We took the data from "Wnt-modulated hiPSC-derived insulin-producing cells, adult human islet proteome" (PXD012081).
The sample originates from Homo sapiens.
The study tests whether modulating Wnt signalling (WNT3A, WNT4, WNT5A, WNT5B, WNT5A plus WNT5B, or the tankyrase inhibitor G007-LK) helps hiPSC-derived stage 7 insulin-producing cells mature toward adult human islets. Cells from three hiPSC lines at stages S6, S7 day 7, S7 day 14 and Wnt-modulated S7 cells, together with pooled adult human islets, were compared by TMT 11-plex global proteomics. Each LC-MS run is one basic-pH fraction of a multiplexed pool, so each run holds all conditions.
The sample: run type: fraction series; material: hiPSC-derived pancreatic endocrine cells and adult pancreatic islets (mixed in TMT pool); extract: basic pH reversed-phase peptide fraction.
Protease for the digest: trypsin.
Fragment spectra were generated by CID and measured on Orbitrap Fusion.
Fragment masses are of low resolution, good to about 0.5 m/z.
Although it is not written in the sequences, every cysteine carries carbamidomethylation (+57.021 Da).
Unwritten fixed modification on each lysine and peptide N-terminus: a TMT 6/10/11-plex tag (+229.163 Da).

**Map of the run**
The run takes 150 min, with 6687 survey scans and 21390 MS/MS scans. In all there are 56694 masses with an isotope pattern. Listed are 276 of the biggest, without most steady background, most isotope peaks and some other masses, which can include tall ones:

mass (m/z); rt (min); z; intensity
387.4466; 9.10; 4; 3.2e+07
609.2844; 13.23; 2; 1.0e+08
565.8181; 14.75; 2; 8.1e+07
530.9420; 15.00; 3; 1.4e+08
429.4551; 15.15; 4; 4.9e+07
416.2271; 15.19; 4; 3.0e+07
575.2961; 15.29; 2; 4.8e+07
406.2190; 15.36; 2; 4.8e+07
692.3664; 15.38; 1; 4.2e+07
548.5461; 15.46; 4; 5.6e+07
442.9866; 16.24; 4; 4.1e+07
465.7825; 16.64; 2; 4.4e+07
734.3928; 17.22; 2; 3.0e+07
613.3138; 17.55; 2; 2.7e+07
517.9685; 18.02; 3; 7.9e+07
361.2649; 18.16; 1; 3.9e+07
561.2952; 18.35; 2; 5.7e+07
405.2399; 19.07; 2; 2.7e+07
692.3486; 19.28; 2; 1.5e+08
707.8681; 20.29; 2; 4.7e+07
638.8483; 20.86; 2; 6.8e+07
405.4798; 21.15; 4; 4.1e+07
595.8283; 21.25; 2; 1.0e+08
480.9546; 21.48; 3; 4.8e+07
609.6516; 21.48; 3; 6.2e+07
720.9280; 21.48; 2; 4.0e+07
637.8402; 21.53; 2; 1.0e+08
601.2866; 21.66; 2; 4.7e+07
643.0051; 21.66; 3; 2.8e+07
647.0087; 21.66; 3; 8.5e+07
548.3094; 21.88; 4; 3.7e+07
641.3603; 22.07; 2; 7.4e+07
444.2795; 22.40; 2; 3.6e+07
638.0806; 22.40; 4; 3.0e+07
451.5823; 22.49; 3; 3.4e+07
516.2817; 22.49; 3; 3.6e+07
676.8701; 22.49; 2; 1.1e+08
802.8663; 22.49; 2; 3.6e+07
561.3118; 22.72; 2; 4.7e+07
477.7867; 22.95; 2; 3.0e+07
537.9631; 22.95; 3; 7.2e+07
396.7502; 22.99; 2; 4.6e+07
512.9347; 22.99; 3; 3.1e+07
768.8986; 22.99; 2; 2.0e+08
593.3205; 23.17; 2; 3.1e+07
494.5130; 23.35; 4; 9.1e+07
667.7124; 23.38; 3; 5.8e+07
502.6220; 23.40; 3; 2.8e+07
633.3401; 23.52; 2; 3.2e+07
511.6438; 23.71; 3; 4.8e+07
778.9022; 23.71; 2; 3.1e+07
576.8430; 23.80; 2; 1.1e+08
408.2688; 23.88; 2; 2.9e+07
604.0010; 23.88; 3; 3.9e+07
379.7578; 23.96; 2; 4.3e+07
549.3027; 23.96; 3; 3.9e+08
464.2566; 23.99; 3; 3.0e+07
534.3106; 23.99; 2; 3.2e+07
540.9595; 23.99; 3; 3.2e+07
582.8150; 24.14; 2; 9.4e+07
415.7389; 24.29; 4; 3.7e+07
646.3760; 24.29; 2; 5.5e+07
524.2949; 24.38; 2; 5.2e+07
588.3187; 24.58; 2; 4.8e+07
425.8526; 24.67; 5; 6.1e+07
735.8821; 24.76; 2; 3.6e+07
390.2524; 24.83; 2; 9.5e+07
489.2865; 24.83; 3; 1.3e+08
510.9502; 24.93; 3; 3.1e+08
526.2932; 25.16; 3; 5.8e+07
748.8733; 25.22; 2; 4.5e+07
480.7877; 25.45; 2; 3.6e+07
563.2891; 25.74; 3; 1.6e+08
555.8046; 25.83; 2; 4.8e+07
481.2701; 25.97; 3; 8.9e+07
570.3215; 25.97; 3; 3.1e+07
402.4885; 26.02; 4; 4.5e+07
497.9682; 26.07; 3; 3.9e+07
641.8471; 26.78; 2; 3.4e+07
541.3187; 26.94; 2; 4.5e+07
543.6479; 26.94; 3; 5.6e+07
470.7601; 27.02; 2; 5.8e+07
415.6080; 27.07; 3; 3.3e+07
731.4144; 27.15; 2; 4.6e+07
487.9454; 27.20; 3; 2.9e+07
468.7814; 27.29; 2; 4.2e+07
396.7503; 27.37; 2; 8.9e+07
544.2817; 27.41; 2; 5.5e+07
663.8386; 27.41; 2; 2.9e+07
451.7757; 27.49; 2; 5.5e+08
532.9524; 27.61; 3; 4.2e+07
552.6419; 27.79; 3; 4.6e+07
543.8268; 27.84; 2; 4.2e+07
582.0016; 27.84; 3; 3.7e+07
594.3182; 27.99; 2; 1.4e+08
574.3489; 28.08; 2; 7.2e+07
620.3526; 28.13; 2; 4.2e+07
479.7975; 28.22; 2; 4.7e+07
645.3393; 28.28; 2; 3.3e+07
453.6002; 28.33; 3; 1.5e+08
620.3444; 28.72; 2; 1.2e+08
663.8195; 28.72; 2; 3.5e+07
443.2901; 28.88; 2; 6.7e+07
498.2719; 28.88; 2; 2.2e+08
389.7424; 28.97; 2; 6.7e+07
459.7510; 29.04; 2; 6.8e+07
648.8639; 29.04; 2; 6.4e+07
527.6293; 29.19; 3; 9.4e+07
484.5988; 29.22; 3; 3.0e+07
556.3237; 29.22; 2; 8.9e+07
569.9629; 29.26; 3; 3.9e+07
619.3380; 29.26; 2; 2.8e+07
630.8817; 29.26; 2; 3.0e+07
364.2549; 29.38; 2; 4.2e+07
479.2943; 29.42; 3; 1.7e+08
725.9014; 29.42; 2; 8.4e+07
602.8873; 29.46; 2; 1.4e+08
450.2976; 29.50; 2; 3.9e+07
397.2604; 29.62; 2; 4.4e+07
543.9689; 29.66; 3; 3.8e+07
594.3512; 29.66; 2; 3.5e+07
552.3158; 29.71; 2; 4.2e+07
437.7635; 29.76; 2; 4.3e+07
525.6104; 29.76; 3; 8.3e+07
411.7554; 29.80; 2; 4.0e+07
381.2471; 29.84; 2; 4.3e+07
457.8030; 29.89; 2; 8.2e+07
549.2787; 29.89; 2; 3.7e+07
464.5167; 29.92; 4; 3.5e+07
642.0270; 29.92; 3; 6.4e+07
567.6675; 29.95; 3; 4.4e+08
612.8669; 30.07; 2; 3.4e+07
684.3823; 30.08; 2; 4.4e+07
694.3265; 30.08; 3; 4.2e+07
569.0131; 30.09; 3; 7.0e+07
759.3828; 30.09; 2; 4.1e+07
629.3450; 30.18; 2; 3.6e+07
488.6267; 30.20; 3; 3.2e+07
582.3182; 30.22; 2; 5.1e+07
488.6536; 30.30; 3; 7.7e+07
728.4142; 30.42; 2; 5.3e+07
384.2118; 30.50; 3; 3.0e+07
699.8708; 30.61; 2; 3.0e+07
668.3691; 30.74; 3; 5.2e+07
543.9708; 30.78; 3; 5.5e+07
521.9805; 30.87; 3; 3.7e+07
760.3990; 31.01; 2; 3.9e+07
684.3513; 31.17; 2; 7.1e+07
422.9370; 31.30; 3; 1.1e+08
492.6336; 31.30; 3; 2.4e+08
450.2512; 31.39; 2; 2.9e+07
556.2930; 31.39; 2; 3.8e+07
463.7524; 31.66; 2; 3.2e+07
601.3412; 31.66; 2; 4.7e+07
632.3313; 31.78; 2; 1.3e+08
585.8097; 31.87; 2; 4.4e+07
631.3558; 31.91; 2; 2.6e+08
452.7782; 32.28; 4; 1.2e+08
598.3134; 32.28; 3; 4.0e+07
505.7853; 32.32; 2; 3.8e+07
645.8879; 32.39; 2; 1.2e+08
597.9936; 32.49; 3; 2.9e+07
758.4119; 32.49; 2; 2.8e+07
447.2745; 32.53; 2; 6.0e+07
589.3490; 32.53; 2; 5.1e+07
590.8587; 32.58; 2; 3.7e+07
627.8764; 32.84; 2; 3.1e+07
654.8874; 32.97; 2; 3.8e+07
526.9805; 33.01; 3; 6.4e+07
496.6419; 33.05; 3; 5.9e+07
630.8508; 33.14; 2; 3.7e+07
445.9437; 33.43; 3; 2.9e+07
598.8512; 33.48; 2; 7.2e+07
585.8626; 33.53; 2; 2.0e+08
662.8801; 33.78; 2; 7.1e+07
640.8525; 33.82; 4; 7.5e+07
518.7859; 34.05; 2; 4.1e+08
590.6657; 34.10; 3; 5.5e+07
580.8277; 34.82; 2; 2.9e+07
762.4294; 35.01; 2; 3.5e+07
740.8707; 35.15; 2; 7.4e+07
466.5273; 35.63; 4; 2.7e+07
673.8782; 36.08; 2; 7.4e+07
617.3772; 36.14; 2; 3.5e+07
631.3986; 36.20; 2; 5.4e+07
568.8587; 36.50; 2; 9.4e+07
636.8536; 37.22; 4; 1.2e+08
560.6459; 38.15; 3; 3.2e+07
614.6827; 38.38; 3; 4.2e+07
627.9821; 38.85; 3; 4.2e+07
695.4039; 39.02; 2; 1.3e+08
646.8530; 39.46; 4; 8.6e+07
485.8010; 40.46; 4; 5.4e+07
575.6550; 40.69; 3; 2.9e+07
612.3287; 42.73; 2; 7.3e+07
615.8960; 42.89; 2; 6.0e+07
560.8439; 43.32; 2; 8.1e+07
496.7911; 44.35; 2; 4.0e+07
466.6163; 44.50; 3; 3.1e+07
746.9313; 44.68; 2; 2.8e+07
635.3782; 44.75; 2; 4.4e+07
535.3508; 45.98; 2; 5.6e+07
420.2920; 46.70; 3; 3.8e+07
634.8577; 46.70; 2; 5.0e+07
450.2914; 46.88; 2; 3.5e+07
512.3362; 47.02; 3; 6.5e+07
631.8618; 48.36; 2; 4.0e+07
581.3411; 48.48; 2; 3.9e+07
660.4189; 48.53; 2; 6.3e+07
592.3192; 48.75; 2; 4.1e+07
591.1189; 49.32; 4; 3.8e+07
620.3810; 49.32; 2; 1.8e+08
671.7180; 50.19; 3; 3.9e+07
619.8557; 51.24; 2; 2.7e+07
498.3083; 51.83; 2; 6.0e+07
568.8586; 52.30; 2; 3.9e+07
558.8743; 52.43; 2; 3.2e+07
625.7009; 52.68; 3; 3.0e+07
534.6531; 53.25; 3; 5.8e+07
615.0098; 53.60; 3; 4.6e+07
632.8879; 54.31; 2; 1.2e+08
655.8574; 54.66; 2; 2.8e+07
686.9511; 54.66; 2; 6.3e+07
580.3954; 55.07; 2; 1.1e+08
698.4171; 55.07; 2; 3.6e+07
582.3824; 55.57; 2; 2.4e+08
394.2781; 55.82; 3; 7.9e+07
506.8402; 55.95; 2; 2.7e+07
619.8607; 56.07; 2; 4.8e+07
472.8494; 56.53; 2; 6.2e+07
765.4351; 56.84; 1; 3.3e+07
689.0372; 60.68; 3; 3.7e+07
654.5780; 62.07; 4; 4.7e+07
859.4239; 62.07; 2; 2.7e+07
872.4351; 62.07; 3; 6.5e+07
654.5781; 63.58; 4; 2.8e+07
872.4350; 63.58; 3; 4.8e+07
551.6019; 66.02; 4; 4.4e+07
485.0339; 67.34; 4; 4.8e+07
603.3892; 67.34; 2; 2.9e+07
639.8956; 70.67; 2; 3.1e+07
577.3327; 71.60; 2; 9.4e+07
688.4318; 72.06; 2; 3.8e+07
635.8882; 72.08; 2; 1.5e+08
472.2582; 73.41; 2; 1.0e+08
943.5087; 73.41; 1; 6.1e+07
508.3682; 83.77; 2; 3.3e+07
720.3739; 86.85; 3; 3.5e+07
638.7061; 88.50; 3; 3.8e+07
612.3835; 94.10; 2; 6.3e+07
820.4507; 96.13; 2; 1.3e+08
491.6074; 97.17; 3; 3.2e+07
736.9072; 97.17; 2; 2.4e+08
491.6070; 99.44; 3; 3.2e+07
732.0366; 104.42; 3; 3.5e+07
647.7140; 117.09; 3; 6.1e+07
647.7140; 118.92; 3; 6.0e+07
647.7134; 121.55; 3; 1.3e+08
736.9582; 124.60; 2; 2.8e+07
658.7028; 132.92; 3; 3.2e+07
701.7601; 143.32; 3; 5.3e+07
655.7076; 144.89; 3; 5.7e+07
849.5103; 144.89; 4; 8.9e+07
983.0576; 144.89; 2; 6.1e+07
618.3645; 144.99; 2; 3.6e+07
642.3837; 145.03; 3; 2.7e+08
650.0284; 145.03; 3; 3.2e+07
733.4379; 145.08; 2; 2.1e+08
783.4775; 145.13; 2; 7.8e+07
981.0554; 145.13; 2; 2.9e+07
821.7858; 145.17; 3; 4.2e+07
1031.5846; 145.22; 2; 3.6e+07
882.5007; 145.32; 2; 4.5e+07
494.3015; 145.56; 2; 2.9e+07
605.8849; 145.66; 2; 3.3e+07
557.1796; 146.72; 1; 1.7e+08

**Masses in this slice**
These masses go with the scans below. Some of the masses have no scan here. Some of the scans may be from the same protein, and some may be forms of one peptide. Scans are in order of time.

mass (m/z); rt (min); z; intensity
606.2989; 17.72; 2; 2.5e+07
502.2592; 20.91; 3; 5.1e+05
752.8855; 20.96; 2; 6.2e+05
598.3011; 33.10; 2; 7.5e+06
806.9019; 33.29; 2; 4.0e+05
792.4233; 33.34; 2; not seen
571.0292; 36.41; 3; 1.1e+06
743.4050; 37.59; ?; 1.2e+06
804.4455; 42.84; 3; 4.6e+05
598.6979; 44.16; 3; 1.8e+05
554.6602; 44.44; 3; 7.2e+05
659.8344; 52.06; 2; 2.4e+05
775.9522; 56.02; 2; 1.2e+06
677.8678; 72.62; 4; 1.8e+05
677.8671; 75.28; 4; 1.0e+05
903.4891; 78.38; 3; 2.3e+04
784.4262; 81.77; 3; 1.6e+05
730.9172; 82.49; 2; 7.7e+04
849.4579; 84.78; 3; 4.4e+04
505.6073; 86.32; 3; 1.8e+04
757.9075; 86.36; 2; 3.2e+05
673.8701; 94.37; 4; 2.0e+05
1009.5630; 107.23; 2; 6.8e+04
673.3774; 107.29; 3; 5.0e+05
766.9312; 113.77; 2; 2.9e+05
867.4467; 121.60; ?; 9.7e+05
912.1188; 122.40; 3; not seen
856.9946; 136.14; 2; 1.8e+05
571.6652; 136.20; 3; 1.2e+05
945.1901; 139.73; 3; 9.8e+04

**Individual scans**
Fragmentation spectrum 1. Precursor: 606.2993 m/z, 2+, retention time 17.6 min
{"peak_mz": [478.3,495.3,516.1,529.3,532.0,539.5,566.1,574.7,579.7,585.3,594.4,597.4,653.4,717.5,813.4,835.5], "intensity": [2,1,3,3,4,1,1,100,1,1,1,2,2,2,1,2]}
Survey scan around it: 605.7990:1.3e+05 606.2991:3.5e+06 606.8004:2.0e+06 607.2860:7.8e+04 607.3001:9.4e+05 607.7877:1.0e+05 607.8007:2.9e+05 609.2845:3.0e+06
Peak labels: 717.5 b4
Best hit: M(ox)QLVCCR
Conf.: 0.90
From: DNA-dependent protein kinase catalytic subunit (PRKDC, P78527)

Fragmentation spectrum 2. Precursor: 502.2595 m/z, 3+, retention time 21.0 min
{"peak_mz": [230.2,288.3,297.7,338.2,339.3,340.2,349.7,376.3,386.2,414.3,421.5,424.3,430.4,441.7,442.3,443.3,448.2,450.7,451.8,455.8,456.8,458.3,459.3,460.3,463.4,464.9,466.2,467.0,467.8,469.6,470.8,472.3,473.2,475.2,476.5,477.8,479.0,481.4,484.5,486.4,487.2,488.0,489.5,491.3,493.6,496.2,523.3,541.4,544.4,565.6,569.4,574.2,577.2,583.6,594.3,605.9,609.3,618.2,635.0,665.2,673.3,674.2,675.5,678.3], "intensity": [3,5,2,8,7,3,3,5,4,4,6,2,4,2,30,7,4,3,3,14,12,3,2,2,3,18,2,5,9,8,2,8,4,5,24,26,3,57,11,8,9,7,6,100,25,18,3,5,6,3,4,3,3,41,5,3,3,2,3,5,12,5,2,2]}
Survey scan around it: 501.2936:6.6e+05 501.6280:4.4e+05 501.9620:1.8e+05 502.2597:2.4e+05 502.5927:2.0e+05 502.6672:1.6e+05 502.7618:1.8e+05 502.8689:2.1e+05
Peak labels: 430.4 b2; 455.8 b7-H2O²⁺; 464.9 b7²⁺; 481.4 y9²⁺; 491.3 b8-H2O²⁺; 544.4 b3; 577.2 y5; 583.6 b10-H2O²⁺; 678.3 y6
Best hit: SINPGETAPSM(ox)R
Conf.: 0.90
From: Gamma-secretase subunit APH-1B (APH1B, Q8WW43)

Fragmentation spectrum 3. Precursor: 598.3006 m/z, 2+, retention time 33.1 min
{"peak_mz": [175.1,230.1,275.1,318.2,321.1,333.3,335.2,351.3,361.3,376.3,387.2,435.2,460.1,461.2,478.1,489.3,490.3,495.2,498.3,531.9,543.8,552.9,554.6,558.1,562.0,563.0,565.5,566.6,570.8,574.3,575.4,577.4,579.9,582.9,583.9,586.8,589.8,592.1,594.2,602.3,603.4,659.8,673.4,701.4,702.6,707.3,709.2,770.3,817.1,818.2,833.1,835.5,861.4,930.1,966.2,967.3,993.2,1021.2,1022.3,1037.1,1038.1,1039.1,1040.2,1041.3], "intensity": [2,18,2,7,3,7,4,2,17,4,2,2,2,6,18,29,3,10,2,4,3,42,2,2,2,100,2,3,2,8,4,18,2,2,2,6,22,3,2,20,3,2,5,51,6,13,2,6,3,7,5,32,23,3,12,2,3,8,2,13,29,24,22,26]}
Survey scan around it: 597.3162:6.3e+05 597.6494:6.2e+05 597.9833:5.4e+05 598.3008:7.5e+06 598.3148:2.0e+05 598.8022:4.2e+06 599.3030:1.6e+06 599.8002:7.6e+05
Peak labels: 175.1 y1; 318.2 y2-NH3; 333.3 a1; 335.2 y2; 361.3 b1; 461.2 a2; 478.1 y3-NH3; 489.3 b2; 490.3 b2 M+1; 495.2 y3; 574.3 a3; 594.2 y4; 602.3 b3; 603.4 b3 M+1; 673.4 a4; 701.4 b4; 707.3 y5; 835.5 y6; 861.4 b5
Best hit: MQLVCCR
Conf.: 0.99
From: DNA-dependent protein kinase catalytic subunit (PRKDC, P78527)

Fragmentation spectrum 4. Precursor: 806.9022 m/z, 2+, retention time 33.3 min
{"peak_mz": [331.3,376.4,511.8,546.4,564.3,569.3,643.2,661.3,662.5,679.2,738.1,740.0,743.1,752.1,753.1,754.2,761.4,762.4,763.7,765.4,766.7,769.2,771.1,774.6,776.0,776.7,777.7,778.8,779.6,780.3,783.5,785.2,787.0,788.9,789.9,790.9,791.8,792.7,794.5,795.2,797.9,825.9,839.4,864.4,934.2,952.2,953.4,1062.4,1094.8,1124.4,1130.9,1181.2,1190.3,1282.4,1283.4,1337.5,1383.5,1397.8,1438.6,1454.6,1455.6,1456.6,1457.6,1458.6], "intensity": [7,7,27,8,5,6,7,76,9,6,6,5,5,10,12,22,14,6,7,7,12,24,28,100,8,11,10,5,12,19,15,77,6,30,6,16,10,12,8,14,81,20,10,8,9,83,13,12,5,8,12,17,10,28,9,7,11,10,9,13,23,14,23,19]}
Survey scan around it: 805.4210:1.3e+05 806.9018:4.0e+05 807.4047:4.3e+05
Peak labels: 331.3 b1; 643.2 b5-H2O; 661.3 b5; 662.5 b5 M+1; 679.2 y5; 797.9 prec-H2O²⁺; 839.4 y6; 934.2 b7; 952.2 y7; 953.4 y7 M+1; 1062.4 b8; 1124.4 y9; 1181.2 y10; 1190.3 b9; 1282.4 y11; 1283.4 y11 M+1; 1337.5 b10; 1438.6 b11
Best hit: TTGGDICQQFTR
Conf.: 0.99
From: Peptide chain release factor 1, mitochondrial (MTRF1, O75570)

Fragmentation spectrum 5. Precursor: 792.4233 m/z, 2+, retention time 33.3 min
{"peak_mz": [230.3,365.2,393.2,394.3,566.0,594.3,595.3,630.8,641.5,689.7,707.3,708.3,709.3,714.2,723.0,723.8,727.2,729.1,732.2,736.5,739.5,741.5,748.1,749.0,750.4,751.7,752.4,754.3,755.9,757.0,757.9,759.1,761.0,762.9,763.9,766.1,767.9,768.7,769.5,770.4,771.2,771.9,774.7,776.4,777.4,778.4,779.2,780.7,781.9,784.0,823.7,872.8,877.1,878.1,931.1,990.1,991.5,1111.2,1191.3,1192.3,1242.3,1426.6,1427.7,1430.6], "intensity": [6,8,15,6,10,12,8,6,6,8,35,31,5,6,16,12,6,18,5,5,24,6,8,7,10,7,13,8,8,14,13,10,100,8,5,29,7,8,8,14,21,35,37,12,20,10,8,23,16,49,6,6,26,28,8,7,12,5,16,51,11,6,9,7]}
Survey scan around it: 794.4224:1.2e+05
Peak labels: 365.2 a1; 393.2 b1; 394.3 b1 M+1; 594.3 y5; 707.3 y6; 784.0 prec-NH3²⁺; 877.1 b7; 1191.3 y12
Best hit: YPGSGADLPPPQR
Conf.: 0.90
From: BRISC complex subunit Abraxas 2 (ABRAXAS2, Q15018)

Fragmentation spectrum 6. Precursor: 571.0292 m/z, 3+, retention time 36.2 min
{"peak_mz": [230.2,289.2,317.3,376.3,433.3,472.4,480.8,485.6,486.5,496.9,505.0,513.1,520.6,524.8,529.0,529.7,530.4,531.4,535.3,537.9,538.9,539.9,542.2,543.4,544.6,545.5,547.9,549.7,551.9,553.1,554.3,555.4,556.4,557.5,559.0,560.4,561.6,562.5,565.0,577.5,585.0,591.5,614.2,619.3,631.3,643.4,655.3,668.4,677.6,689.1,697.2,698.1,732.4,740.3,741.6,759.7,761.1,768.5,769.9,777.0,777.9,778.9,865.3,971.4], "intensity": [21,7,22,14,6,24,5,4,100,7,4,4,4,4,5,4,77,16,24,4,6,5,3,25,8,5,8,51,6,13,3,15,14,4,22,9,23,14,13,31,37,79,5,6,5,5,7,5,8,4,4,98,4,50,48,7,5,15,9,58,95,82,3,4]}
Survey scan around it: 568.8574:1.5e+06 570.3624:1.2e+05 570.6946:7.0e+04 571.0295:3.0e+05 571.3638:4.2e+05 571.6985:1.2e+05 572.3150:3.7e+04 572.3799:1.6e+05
Peak labels: 289.2 a1; 317.3 b1; 376.3 y1; 433.3 y2; 486.5 b5²⁺; 530.4 y3; 531.4 y3 M+1; 535.3 b6²⁺; 543.4 b3; 544.6 b3 M+1; 549.7 y6²⁺; 565.0 prec-H2O³⁺; 585.0 y7²⁺; 591.5 b7²⁺; 643.4 y4; 668.4 b9²⁺; 698.1 y9²⁺
Best hit: SPEAKPLPGK
Conf.: 0.99
From: 28S rRNA (cytosine(4447)-C(5))-methyltransferase (NOP2, P46087)

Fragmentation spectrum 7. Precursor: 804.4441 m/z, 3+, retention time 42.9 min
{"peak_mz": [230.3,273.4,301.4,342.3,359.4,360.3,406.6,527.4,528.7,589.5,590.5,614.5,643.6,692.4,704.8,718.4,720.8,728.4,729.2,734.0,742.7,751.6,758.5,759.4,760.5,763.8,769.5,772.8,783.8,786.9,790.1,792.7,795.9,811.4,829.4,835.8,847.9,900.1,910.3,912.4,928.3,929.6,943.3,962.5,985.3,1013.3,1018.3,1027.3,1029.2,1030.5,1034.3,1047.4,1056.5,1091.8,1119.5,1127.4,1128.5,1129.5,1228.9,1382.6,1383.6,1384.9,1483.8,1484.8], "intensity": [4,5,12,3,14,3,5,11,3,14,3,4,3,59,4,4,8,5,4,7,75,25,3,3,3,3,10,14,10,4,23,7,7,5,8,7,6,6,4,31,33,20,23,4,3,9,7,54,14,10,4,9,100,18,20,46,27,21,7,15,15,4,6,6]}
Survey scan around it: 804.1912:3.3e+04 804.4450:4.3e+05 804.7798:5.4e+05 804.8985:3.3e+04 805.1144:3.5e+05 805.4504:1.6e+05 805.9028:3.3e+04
Peak labels: 273.4 a1; 301.4 b1; 342.3 y3-NH3; 359.4 y3; 360.3 y3 M+1; 527.4 b3; 528.7 y12³⁺; 589.5 y5; 590.5 y5 M+1; 614.5 b4; 643.6 y9²⁺; 704.8 y17³⁺; 718.4 y6; 742.7 y11²⁺ or b10²⁺; 811.4 b6-H2O; 829.4 b6; 835.8 y13²⁺; 847.9 b12²⁺; 912.4 b13²⁺; 928.3 y8; 943.3 y15²⁺; 1018.3 b15-H2O²⁺; 1027.3 b15²⁺; 1047.4 y17-H2O²⁺; 1056.5 y17²⁺; 1119.5 b17²⁺
Best hit: APESQSVTPKPLETEPSR
Conf.: 0.99
From: Solute carrier family 41 member 3 (SLC41A3, Q96GZ6)

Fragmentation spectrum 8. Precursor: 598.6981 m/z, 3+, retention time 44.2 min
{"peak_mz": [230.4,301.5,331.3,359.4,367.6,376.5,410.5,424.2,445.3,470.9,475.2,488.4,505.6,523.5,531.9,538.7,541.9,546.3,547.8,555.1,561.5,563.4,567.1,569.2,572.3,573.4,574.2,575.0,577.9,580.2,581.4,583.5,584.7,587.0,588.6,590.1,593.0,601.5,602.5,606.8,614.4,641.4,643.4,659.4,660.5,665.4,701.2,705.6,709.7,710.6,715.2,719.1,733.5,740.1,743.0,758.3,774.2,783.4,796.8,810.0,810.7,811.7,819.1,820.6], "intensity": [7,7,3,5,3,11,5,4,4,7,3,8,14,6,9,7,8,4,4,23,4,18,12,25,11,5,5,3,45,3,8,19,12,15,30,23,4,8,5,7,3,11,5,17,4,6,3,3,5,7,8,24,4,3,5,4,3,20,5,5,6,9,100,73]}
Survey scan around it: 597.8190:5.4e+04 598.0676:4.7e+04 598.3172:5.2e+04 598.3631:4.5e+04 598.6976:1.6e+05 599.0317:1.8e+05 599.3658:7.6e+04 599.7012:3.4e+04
Peak labels: 331.3 a1; 376.5 y1; 820.6 b5
Best hit: ESCITQLKK
Conf.: 0.95
From: Golgin subfamily A member 4 (GOLGA4, Q13439)

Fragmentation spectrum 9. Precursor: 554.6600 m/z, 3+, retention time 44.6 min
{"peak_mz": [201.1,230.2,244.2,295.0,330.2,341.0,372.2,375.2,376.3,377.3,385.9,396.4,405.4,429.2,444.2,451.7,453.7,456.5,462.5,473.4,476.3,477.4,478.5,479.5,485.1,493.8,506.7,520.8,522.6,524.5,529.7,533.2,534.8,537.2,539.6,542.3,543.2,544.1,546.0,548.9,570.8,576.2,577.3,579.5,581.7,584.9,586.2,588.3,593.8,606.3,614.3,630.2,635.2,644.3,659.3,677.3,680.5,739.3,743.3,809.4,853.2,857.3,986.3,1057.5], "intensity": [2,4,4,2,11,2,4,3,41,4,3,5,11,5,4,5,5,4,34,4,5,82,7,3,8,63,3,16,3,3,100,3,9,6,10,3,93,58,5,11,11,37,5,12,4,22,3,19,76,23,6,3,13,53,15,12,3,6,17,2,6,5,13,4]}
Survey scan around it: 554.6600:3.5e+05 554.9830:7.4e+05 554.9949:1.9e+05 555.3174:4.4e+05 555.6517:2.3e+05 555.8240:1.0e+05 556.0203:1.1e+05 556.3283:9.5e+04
Peak labels: 376.3 y1; 377.3 y1 M+1; 405.4 b5²⁺; 456.5 b2; 462.5 b6²⁺; 477.4 y2; 478.5 y2 M+1; 534.8 b7-H2O²⁺; 548.9 prec-H2O³⁺; 576.2 y3; 577.3 y3 M+1; 593.8 b8²⁺; 635.2 b9-H2O²⁺ or b9-NH3²⁺; 644.3 b9²⁺; 680.5 b4; 809.4 b5
Best hit: LLHSENYVTK
Conf.: 0.99
From: Calcium-binding protein 39 (CAB39, Q9Y376)

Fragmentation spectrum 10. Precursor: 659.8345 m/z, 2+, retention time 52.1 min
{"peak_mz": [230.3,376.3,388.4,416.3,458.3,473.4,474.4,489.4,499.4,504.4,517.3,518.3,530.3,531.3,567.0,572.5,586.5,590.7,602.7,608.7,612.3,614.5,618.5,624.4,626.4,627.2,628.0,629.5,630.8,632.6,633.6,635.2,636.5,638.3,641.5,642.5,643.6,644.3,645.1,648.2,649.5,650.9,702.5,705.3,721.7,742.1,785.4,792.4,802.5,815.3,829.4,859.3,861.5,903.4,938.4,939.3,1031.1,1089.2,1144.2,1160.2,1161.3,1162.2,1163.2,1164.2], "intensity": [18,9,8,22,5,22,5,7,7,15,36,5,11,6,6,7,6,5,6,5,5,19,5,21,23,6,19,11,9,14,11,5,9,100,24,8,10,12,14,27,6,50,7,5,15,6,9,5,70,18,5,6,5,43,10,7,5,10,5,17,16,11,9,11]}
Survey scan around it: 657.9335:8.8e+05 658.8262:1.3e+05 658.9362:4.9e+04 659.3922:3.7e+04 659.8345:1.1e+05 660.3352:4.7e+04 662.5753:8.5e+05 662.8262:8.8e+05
Peak labels: 388.4 a1; 416.3 b1; 489.4 a2; 499.4 b2-H2O; 517.3 b2; 518.3 b2 M+1; 586.5 a3; 614.5 b3; 650.9 prec-H2O²⁺; 705.3 y5; 785.4 y6-NH3; 802.5 y6; 903.4 y7
Best hit: WTPPCCLR
Conf.: 0.99
From: Ribitol 5-phosphate transferase FKRP (FKRP, Q9H9S5)

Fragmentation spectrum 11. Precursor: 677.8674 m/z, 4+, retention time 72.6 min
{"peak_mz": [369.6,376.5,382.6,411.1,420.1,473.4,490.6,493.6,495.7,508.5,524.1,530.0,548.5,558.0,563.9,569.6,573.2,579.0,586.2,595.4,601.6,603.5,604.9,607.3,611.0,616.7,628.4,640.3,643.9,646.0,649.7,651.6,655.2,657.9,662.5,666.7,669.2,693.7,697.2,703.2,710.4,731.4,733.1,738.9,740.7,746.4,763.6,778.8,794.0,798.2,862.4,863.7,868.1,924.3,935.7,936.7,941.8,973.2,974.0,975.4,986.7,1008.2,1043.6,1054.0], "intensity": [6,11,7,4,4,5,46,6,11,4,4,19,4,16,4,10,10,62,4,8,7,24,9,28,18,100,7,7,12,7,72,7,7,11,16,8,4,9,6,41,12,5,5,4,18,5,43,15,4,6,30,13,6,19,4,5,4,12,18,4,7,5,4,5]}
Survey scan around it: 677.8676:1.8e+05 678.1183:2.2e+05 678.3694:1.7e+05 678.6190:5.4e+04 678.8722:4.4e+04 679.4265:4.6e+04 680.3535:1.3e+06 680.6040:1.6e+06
Peak labels: 376.5 y1; 473.4 y2-NH3; 490.6 y2; 530.0 b9³⁺; 558.0 b7²⁺; 579.0 b10³⁺; 595.4 a3; 603.5 y3; 616.7 b11³⁺; 649.7 b12³⁺; 703.2 b13³⁺; 740.7 y8²⁺ or b14³⁺; 763.6 y4; 778.8 b15³⁺ or y15-H2O³⁺; 794.0 b9²⁺; 798.2 y9²⁺; 924.3 b11²⁺; 974.0 b12²⁺; 986.7 y12²⁺
Best hit: QHQNTM(ox)EDKFIVCLNK
Conf.: 0.99
From: DNA-dependent protein kinase catalytic subunit (PRKDC, P78527)

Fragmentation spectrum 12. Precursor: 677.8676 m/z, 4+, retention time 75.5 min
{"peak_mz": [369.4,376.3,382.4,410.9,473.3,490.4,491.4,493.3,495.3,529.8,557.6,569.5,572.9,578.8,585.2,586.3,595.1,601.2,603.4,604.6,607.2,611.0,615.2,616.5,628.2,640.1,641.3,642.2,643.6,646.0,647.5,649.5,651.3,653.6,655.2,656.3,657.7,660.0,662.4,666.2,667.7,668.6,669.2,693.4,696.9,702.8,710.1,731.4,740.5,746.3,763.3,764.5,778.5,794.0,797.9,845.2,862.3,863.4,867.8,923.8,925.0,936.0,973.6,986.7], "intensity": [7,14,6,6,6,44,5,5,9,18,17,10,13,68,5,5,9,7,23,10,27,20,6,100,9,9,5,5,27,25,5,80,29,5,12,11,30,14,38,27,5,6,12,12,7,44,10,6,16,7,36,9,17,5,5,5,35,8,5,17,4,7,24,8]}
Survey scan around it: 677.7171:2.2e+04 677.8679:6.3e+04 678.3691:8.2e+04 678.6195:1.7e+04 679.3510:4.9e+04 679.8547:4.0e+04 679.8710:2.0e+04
Same precursor as scan 11, but 3 min later. Shared peaks include scan 11's b12³⁺, b13³⁺, y1, y2, y3, y4, y9²⁺ and y12²⁺.
Peak labels: 369.4 b4²⁺; 376.3 y1; 382.4 y4²⁺; 473.3 y2-NH3; 490.4 y2; 491.4 y2 M+1; 495.3 b2; 529.8 b9³⁺; 578.8 b10³⁺; 603.4 y3; 615.2 b8²⁺; 616.5 b11³⁺; 649.5 b12³⁺; 702.8 b13³⁺; 740.5 y8²⁺ or b14³⁺; 763.3 y4; 764.5 y4 M+1; 778.5 b15³⁺ or y15-H2O³⁺; 794.0 b9²⁺; 797.9 y9²⁺; 862.3 y5 or y10²⁺; 923.8 b11²⁺; 936.0 y11²⁺; 973.6 b12²⁺; 986.7 y12²⁺
Best hit: QHQNTM(ox)EDKFIVCLNK
Conf.: 0.99
From: DNA-dependent protein kinase catalytic subunit (PRKDC, P78527)

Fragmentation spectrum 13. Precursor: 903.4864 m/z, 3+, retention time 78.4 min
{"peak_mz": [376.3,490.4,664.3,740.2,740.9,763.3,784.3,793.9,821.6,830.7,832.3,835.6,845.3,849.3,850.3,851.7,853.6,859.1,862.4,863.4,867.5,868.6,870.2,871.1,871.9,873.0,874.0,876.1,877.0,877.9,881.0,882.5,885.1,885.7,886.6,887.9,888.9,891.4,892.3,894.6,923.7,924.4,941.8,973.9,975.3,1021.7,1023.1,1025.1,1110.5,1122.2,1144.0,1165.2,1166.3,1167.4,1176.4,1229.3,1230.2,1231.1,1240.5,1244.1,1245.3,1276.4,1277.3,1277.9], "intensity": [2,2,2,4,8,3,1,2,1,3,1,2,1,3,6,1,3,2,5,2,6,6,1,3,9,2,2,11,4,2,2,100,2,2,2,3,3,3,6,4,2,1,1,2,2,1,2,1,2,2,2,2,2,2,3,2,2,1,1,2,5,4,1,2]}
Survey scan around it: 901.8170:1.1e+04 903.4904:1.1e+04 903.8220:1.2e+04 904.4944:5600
Peak labels: 740.9 y8²⁺; 763.3 y4; 853.6 y10-H2O²⁺; 867.5 b10²⁺; 1176.4 y15²⁺
Best hit: QHQNTM(ox)EDKFIVCLNK
Conf.: 0.90
From: DNA-dependent protein kinase catalytic subunit (PRKDC, P78527)

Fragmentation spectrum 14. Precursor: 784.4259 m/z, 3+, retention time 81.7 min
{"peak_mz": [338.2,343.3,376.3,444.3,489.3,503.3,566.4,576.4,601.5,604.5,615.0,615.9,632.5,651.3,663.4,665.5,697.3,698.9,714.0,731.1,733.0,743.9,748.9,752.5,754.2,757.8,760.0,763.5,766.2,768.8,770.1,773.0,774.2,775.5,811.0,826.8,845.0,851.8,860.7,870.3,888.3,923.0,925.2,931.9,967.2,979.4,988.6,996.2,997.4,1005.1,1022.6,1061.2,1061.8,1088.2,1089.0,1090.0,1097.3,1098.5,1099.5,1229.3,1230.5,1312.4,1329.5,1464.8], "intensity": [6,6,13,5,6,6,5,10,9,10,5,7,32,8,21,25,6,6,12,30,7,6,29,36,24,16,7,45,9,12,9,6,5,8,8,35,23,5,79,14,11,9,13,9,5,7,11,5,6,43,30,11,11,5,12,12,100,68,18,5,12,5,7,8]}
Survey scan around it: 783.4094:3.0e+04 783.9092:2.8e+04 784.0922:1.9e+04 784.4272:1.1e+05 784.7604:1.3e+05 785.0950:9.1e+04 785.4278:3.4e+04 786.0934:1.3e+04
Peak labels: 343.3 b1; 376.3 y1; 444.3 b5²⁺; 489.3 y2; 503.3 b2; 576.4 y3; 601.5 b8²⁺; 604.5 y9²⁺; 632.5 b3; 663.4 y4; 665.5 b9²⁺; 714.0 b10²⁺; 733.0 y11²⁺; 763.5 b11²⁺; 811.0 y12²⁺; 826.8 y5; 845.0 b12²⁺; 860.7 y13²⁺; 888.3 b13²⁺; 923.0 b14-H2O²⁺; 925.2 y14²⁺; 931.9 b14²⁺; 988.6 b15²⁺; 996.2 y15-H2O²⁺; 1005.1 y15²⁺; 1022.6 y7; 1329.5 b9; 1464.8 y11
Best hit: ICEVRPCGQPVYSSLK
Conf.: 0.99
From: CCN family member 1 (CCN1, O00622)

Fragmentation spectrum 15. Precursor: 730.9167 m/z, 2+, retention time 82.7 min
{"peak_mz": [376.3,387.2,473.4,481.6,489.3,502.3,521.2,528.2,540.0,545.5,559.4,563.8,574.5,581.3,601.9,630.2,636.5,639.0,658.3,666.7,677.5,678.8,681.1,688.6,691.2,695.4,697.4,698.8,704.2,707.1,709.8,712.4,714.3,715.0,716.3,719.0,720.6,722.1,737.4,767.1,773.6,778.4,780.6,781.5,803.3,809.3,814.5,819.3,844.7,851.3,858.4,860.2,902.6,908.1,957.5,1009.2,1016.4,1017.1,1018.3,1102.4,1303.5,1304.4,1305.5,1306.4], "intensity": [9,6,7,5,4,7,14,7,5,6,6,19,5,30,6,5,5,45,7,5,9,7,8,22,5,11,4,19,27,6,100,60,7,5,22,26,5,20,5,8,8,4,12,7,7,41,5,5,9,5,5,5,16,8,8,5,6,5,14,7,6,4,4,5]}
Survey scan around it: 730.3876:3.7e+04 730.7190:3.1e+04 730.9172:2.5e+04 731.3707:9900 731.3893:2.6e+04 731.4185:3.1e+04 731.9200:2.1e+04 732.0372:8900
Peak labels: 376.3 y3; 559.4 b3; 658.3 b4; 716.3 y6; 722.1 prec-H2O²⁺; 858.4 b6; 902.6 y8; 957.5 b7
Best hit: ESLVSLVQNSR
Conf.: 0.90
From: Protein MIS12 homolog (MIS12, Q9H081)

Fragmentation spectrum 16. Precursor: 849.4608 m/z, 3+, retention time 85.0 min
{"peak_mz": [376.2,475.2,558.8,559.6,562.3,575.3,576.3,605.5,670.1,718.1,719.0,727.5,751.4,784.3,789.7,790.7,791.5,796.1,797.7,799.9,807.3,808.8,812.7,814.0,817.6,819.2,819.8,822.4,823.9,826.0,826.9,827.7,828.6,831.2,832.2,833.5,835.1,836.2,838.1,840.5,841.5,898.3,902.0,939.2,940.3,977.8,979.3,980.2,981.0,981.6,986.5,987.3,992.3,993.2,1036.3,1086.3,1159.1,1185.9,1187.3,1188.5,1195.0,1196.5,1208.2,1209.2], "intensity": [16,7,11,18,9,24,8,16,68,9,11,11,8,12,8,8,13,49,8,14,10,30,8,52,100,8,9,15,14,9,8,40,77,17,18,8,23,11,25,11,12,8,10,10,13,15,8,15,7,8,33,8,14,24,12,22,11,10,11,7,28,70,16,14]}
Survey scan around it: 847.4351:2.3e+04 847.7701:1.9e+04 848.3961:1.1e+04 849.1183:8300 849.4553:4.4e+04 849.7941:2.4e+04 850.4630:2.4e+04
Peak labels: 376.2 y1; 475.2 y2; 575.3 b3; 576.3 b3 M+1; 670.1 y7²⁺; 727.5 y8²⁺; 751.4 y4; 784.3 y9²⁺; 832.2 b5; 898.3 b11²⁺; 979.3 b6; 980.2 b12²⁺; 986.5 y12²⁺; 1036.3 b13²⁺; 1086.3 b14²⁺
Best hit: TEDEQFNDEKTYLVK
Conf.: 0.99
From: Calcium-binding protein 39 (CAB39, Q9Y376)

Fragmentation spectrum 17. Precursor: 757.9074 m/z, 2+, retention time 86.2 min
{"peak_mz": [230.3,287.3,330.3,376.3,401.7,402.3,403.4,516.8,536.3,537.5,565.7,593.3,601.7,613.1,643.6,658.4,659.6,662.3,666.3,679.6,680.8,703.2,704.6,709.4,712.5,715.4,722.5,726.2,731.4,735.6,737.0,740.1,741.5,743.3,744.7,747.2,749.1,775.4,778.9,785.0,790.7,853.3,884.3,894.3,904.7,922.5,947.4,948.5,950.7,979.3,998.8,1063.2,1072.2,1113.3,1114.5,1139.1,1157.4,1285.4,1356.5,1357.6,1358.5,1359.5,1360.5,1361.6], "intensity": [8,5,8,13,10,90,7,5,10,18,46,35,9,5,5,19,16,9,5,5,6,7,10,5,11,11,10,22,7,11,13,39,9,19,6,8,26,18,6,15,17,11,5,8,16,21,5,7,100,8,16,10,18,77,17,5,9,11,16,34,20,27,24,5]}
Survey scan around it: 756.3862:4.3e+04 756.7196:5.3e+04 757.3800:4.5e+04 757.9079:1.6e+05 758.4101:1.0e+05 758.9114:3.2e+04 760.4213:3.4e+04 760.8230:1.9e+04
Peak labels: 287.3 b1; 376.3 y1; 402.3 b2; 403.4 b2 M+1; 536.3 y2; 537.5 a3; 593.3 y3; 662.3 b4; 740.1 y4; 749.1 prec-H2O²⁺; 775.4 b5; 853.3 y5; 922.5 b6; 950.7 y6; 979.3 b7; 1113.3 y7; 1114.5 y7 M+1
Best hit: GDYPLFGCK
Conf.: 0.99
From: mRNA cap guanine-N(7) methyltransferase (RNMT, O43148)

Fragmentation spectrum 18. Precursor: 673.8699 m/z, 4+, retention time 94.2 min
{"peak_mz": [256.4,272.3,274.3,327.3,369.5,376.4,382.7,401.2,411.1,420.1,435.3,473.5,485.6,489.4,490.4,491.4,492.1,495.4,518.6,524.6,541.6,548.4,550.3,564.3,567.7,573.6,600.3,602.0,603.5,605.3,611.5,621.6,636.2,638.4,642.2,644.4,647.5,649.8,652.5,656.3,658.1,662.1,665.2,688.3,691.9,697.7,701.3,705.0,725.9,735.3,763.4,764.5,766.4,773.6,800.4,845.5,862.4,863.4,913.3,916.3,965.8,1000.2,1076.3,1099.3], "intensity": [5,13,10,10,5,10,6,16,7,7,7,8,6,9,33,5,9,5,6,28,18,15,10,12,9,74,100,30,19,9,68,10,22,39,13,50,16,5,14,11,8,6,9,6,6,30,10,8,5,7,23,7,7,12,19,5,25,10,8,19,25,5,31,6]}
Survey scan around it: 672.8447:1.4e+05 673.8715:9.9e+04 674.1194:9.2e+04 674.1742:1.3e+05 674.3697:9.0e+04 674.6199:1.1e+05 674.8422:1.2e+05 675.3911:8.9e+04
Compared with scan 11, the neutral mass is about 15.99 Da lighter. Recurring here: scan 11's y1, y2, y3 and y4. Moved by the same mass, divided by the ion's charge: that scan's b9³⁺ to 524.6, b10³⁺ to 573.6, b11²⁺ to 916.3, b12²⁺ to 965.8, b12³⁺ to 644.4.
Peak labels: 369.5 b4²⁺; 376.4 y1; 490.4 y2; 491.4 y2 M+1; 495.4 b2; 524.6 b9³⁺; 573.6 b10³⁺; 603.5 y3; 644.4 b12³⁺; 697.7 b13³⁺; 763.4 y4; 764.5 y4 M+1; 845.5 y5-NH3; 862.4 y5 or y10²⁺; 916.3 b11²⁺; 965.8 b12²⁺
Best hit: QHQNTMEDKFIVCLNK
Conf.: 0.99
From: DNA-dependent protein kinase catalytic subunit (PRKDC, P78527)

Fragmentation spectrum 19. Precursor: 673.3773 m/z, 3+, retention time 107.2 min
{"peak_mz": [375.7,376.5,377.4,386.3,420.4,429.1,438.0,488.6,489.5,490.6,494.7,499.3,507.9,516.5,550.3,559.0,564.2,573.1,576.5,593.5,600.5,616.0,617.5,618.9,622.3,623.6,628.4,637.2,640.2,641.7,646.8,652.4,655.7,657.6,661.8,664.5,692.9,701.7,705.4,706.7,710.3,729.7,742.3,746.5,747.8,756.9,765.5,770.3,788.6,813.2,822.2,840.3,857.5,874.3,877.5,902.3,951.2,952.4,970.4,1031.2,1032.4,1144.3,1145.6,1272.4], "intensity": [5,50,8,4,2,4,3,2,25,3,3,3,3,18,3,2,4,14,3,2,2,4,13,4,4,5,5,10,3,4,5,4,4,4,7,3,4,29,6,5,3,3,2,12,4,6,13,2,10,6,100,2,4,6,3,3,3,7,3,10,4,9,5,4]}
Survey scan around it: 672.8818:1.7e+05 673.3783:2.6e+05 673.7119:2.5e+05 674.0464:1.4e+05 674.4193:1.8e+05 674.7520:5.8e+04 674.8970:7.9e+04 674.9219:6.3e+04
Peak labels: 376.5 y1; 377.4 y1 M+1; 489.5 y2; 490.6 y2 M+1; 516.5 b7²⁺; 559.0 y7²⁺; 573.1 b8²⁺; 600.5 y3-NH3; 616.0 y8²⁺; 617.5 y3; 637.2 b9²⁺; 701.7 b10²⁺; 746.5 y4; 765.5 b11²⁺; 788.6 b5; 822.2 b12²⁺
Best hit: QDTTLNELQEQLK
Conf.: 0.99
From: Golgin subfamily A member 4 (GOLGA4, Q13439)

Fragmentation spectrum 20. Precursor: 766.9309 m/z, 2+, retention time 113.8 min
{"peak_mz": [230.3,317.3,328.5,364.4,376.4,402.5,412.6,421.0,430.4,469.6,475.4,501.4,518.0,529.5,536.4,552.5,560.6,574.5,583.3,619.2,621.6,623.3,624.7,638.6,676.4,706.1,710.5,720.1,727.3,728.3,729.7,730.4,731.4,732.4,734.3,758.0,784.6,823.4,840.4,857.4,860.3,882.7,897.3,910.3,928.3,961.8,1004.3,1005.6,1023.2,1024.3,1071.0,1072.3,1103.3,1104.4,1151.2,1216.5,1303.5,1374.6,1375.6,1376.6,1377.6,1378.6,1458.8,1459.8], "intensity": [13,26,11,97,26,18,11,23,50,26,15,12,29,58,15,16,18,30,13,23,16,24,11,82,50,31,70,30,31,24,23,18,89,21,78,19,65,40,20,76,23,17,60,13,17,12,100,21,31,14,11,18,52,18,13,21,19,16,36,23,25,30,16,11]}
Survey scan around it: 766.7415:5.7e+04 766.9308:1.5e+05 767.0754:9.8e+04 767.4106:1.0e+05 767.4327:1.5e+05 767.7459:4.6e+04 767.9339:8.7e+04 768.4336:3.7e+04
Peak labels: 317.3 b1; 376.4 y1; 402.5 a2; 430.4 b2; 501.4 a3; 529.5 b3; 536.4 y2; 552.5 y7²⁺; 623.3 y3; 676.4 b4; 710.5 y4; 758.0 prec-H2O²⁺; 823.4 b5; 840.4 y5-NH3; 857.4 y5; 1004.3 y6; 1103.3 y7; 1104.4 y7 M+1; 1216.5 y8
Best hit: SIVFFSSCK
Conf.: 0.99
From: Probable ATP-dependent RNA helicase DDX10 (DDX10, Q13206)

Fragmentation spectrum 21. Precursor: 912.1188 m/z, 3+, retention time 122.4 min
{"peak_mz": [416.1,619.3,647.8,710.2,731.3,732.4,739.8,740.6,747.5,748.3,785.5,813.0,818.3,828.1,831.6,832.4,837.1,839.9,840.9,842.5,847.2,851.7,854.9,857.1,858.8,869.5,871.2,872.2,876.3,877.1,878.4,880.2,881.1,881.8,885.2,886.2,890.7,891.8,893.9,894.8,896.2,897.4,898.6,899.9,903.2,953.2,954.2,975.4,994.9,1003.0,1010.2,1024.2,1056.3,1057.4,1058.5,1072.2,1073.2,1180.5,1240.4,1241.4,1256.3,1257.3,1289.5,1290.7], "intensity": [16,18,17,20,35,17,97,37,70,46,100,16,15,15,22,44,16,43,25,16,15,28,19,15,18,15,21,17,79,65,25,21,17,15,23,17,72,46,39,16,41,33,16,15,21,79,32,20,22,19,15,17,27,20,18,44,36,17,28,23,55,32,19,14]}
Peak labels: 416.1 y4; 731.3 b5; 732.4 b5 M+1; 747.5 y15²⁺; 828.1 b6; 839.9 y17²⁺; 896.2 y18²⁺; 953.2 y10; 954.2 y10 M+1; 975.4 b17²⁺; 1024.2 y11; 1056.3 b8; 1057.4 b8 M+1; 1240.4 b10; 1241.4 b10 M+1
Best hit: AAEMVPDLPSPPM(ox)EAPAPASNPSGR
Conf.: 0.45
Competing matches: AAEM(ox)VPDLPSPPMEAPAPASNPSGR, 0.40
The doubt is over which residue is modified.
From: TOM1-like protein 2 (TOM1L2, Q6ZVM7)

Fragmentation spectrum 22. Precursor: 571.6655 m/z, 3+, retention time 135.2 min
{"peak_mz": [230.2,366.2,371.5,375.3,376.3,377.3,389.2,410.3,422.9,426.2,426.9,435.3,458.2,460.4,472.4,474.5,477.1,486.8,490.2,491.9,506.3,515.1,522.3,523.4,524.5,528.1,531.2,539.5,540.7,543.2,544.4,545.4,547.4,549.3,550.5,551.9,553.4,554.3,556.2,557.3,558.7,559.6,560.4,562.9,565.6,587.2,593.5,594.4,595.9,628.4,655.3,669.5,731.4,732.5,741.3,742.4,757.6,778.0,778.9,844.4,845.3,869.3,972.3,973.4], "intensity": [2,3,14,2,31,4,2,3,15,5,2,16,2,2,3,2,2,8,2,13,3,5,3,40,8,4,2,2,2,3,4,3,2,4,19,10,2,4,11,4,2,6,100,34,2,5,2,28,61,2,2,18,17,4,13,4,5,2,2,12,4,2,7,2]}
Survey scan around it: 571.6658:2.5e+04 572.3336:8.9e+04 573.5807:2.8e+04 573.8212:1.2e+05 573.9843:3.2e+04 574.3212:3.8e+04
Peak labels: 366.2 b5²⁺; 371.5 y4²⁺; 376.3 y1; 377.3 y1 M+1; 422.9 b6²⁺; 435.3 y5²⁺; 486.8 b7²⁺; 491.9 y6²⁺; 506.3 y2-NH3; 523.4 y2; 524.5 y2 M+1; 560.4 b8²⁺; 594.4 y3; 595.9 b9²⁺; 669.5 b10²⁺; 731.4 b5; 732.5 b5 M+1; 741.3 y4; 742.4 y4 M+1; 844.4 b6; 845.3 b6 M+1; 869.3 y5
Best hit: AYVPALQM(ox)AFK
Conf.: 0.99
From: DNA-dependent protein kinase catalytic subunit (PRKDC, P78527)

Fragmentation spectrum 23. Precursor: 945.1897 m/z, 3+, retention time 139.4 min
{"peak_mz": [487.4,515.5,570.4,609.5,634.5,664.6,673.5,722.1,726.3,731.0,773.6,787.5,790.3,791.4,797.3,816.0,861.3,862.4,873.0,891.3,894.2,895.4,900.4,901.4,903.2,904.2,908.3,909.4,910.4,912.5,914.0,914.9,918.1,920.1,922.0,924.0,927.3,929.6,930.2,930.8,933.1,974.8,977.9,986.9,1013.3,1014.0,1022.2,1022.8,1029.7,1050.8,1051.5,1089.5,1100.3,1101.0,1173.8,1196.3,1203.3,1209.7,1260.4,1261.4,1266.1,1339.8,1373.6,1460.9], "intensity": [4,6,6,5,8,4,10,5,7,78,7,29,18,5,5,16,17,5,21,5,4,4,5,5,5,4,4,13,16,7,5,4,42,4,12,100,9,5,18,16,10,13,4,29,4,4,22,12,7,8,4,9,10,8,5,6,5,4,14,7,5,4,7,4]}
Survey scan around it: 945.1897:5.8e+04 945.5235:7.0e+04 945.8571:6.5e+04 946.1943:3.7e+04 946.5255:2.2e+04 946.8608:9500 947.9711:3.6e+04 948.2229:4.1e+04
Peak labels: 487.4 y4; 515.5 b5²⁺; 609.5 b7²⁺; 673.5 b8²⁺; 731.0 b9²⁺; 787.5 b3; 790.3 y7; 791.4 y7 M+1; 816.0 b11²⁺; 861.3 y8; 862.4 y8 M+1; 873.0 b12²⁺; 903.2 y17²⁺; 922.0 b13-NH3²⁺ or b13-H2O²⁺; 930.2 b13²⁺; 986.9 b14²⁺; 1022.8 b15²⁺; 1029.7 b5; 1050.8 b16²⁺; 1089.5 y10; 1101.0 b17²⁺; 1209.7 b19²⁺; 1260.4 y12; 1261.4 y12 M+1; 1266.1 b20²⁺; 1373.6 y13; 1460.9 b9
Best hit: TKVIESTQDLGNDLAGVM(ox)ALQR
Conf.: 0.99
From: Spectrin beta chain, non-erythrocytic 1 (SPTBN1, Q01082)

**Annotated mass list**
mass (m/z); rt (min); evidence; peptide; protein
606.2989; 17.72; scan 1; M(ox)QLVCCR; PRKDC
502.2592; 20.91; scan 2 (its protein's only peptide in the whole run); SINPGETAPSM(ox)R; APH1B (rests on one peptide)
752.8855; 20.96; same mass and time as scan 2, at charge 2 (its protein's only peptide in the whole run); SINPGETAPSM(ox)R; APH1B (rests on one peptide)
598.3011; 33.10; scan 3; MQLVCCR; PRKDC
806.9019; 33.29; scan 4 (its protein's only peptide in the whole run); TTGGDICQQFTR; MTRF1 (rests on one peptide)
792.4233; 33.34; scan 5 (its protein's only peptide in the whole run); YPGSGADLPPPQR; ABRAXAS2 (rests on one peptide)
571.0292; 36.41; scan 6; SPEAKPLPGK; NOP2
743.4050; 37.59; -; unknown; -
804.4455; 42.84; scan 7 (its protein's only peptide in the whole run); APESQSVTPKPLETEPSR; SLC41A3 (rests on one peptide)
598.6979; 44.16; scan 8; ESCITQLKK; GOLGA4
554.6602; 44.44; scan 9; LLHSENYVTK; CAB39
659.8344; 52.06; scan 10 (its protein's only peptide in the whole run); WTPPCCLR; FKRP (rests on one peptide)
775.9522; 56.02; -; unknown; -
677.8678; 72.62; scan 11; QHQNTM(ox)EDKFIVCLNK; PRKDC
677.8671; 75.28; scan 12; QHQNTM(ox)EDKFIVCLNK; PRKDC
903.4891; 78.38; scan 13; QHQNTM(ox)EDKFIVCLNK; PRKDC
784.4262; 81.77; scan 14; ICEVRPCGQPVYSSLK; CCN1
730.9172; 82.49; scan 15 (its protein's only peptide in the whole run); ESLVSLVQNSR; MIS12 (rests on one peptide)
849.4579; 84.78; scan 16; TEDEQFNDEKTYLVK; CAB39
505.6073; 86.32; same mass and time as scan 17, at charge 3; GDYPLFGCK; RNMT
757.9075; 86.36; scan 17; GDYPLFGCK; RNMT
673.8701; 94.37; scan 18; QHQNTMEDKFIVCLNK; PRKDC
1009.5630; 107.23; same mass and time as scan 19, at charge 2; QDTTLNELQEQLK; GOLGA4
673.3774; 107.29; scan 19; QDTTLNELQEQLK; GOLGA4
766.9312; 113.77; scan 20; SIVFFSSCK; DDX10
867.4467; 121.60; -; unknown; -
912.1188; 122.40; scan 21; AAEMVPDLPSPPM(ox)EAPAPASNPSGR (site uncertain); TOM1L2
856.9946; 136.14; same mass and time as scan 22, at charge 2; AYVPALQM(ox)AFK; PRKDC
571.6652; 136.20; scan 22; AYVPALQM(ox)AFK; PRKDC
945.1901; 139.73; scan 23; TKVIESTQDLGNDLAGVM(ox)ALQR; SPTBN1

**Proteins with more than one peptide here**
- Scans 1, 3, 11, 12, 13, 18 and 22: 3 peptides of DNA-dependent protein kinase catalytic subunit (PRKDC, P78527). These scans cover residues 453-459, 747-757 and 2351-2366 of its 4128 residues.
- Scans 8 and 19: 2 peptides of Golgin subfamily A member 4 (GOLGA4, Q13439). These scans cover residues 1104-1116 and 1338-1346 of its 2230 residues.
- Scans 9 and 16: 2 peptides of Calcium-binding protein 39 (CAB39, Q9Y376). These scans cover residues 217-226 and 314-328 of its 341 residues.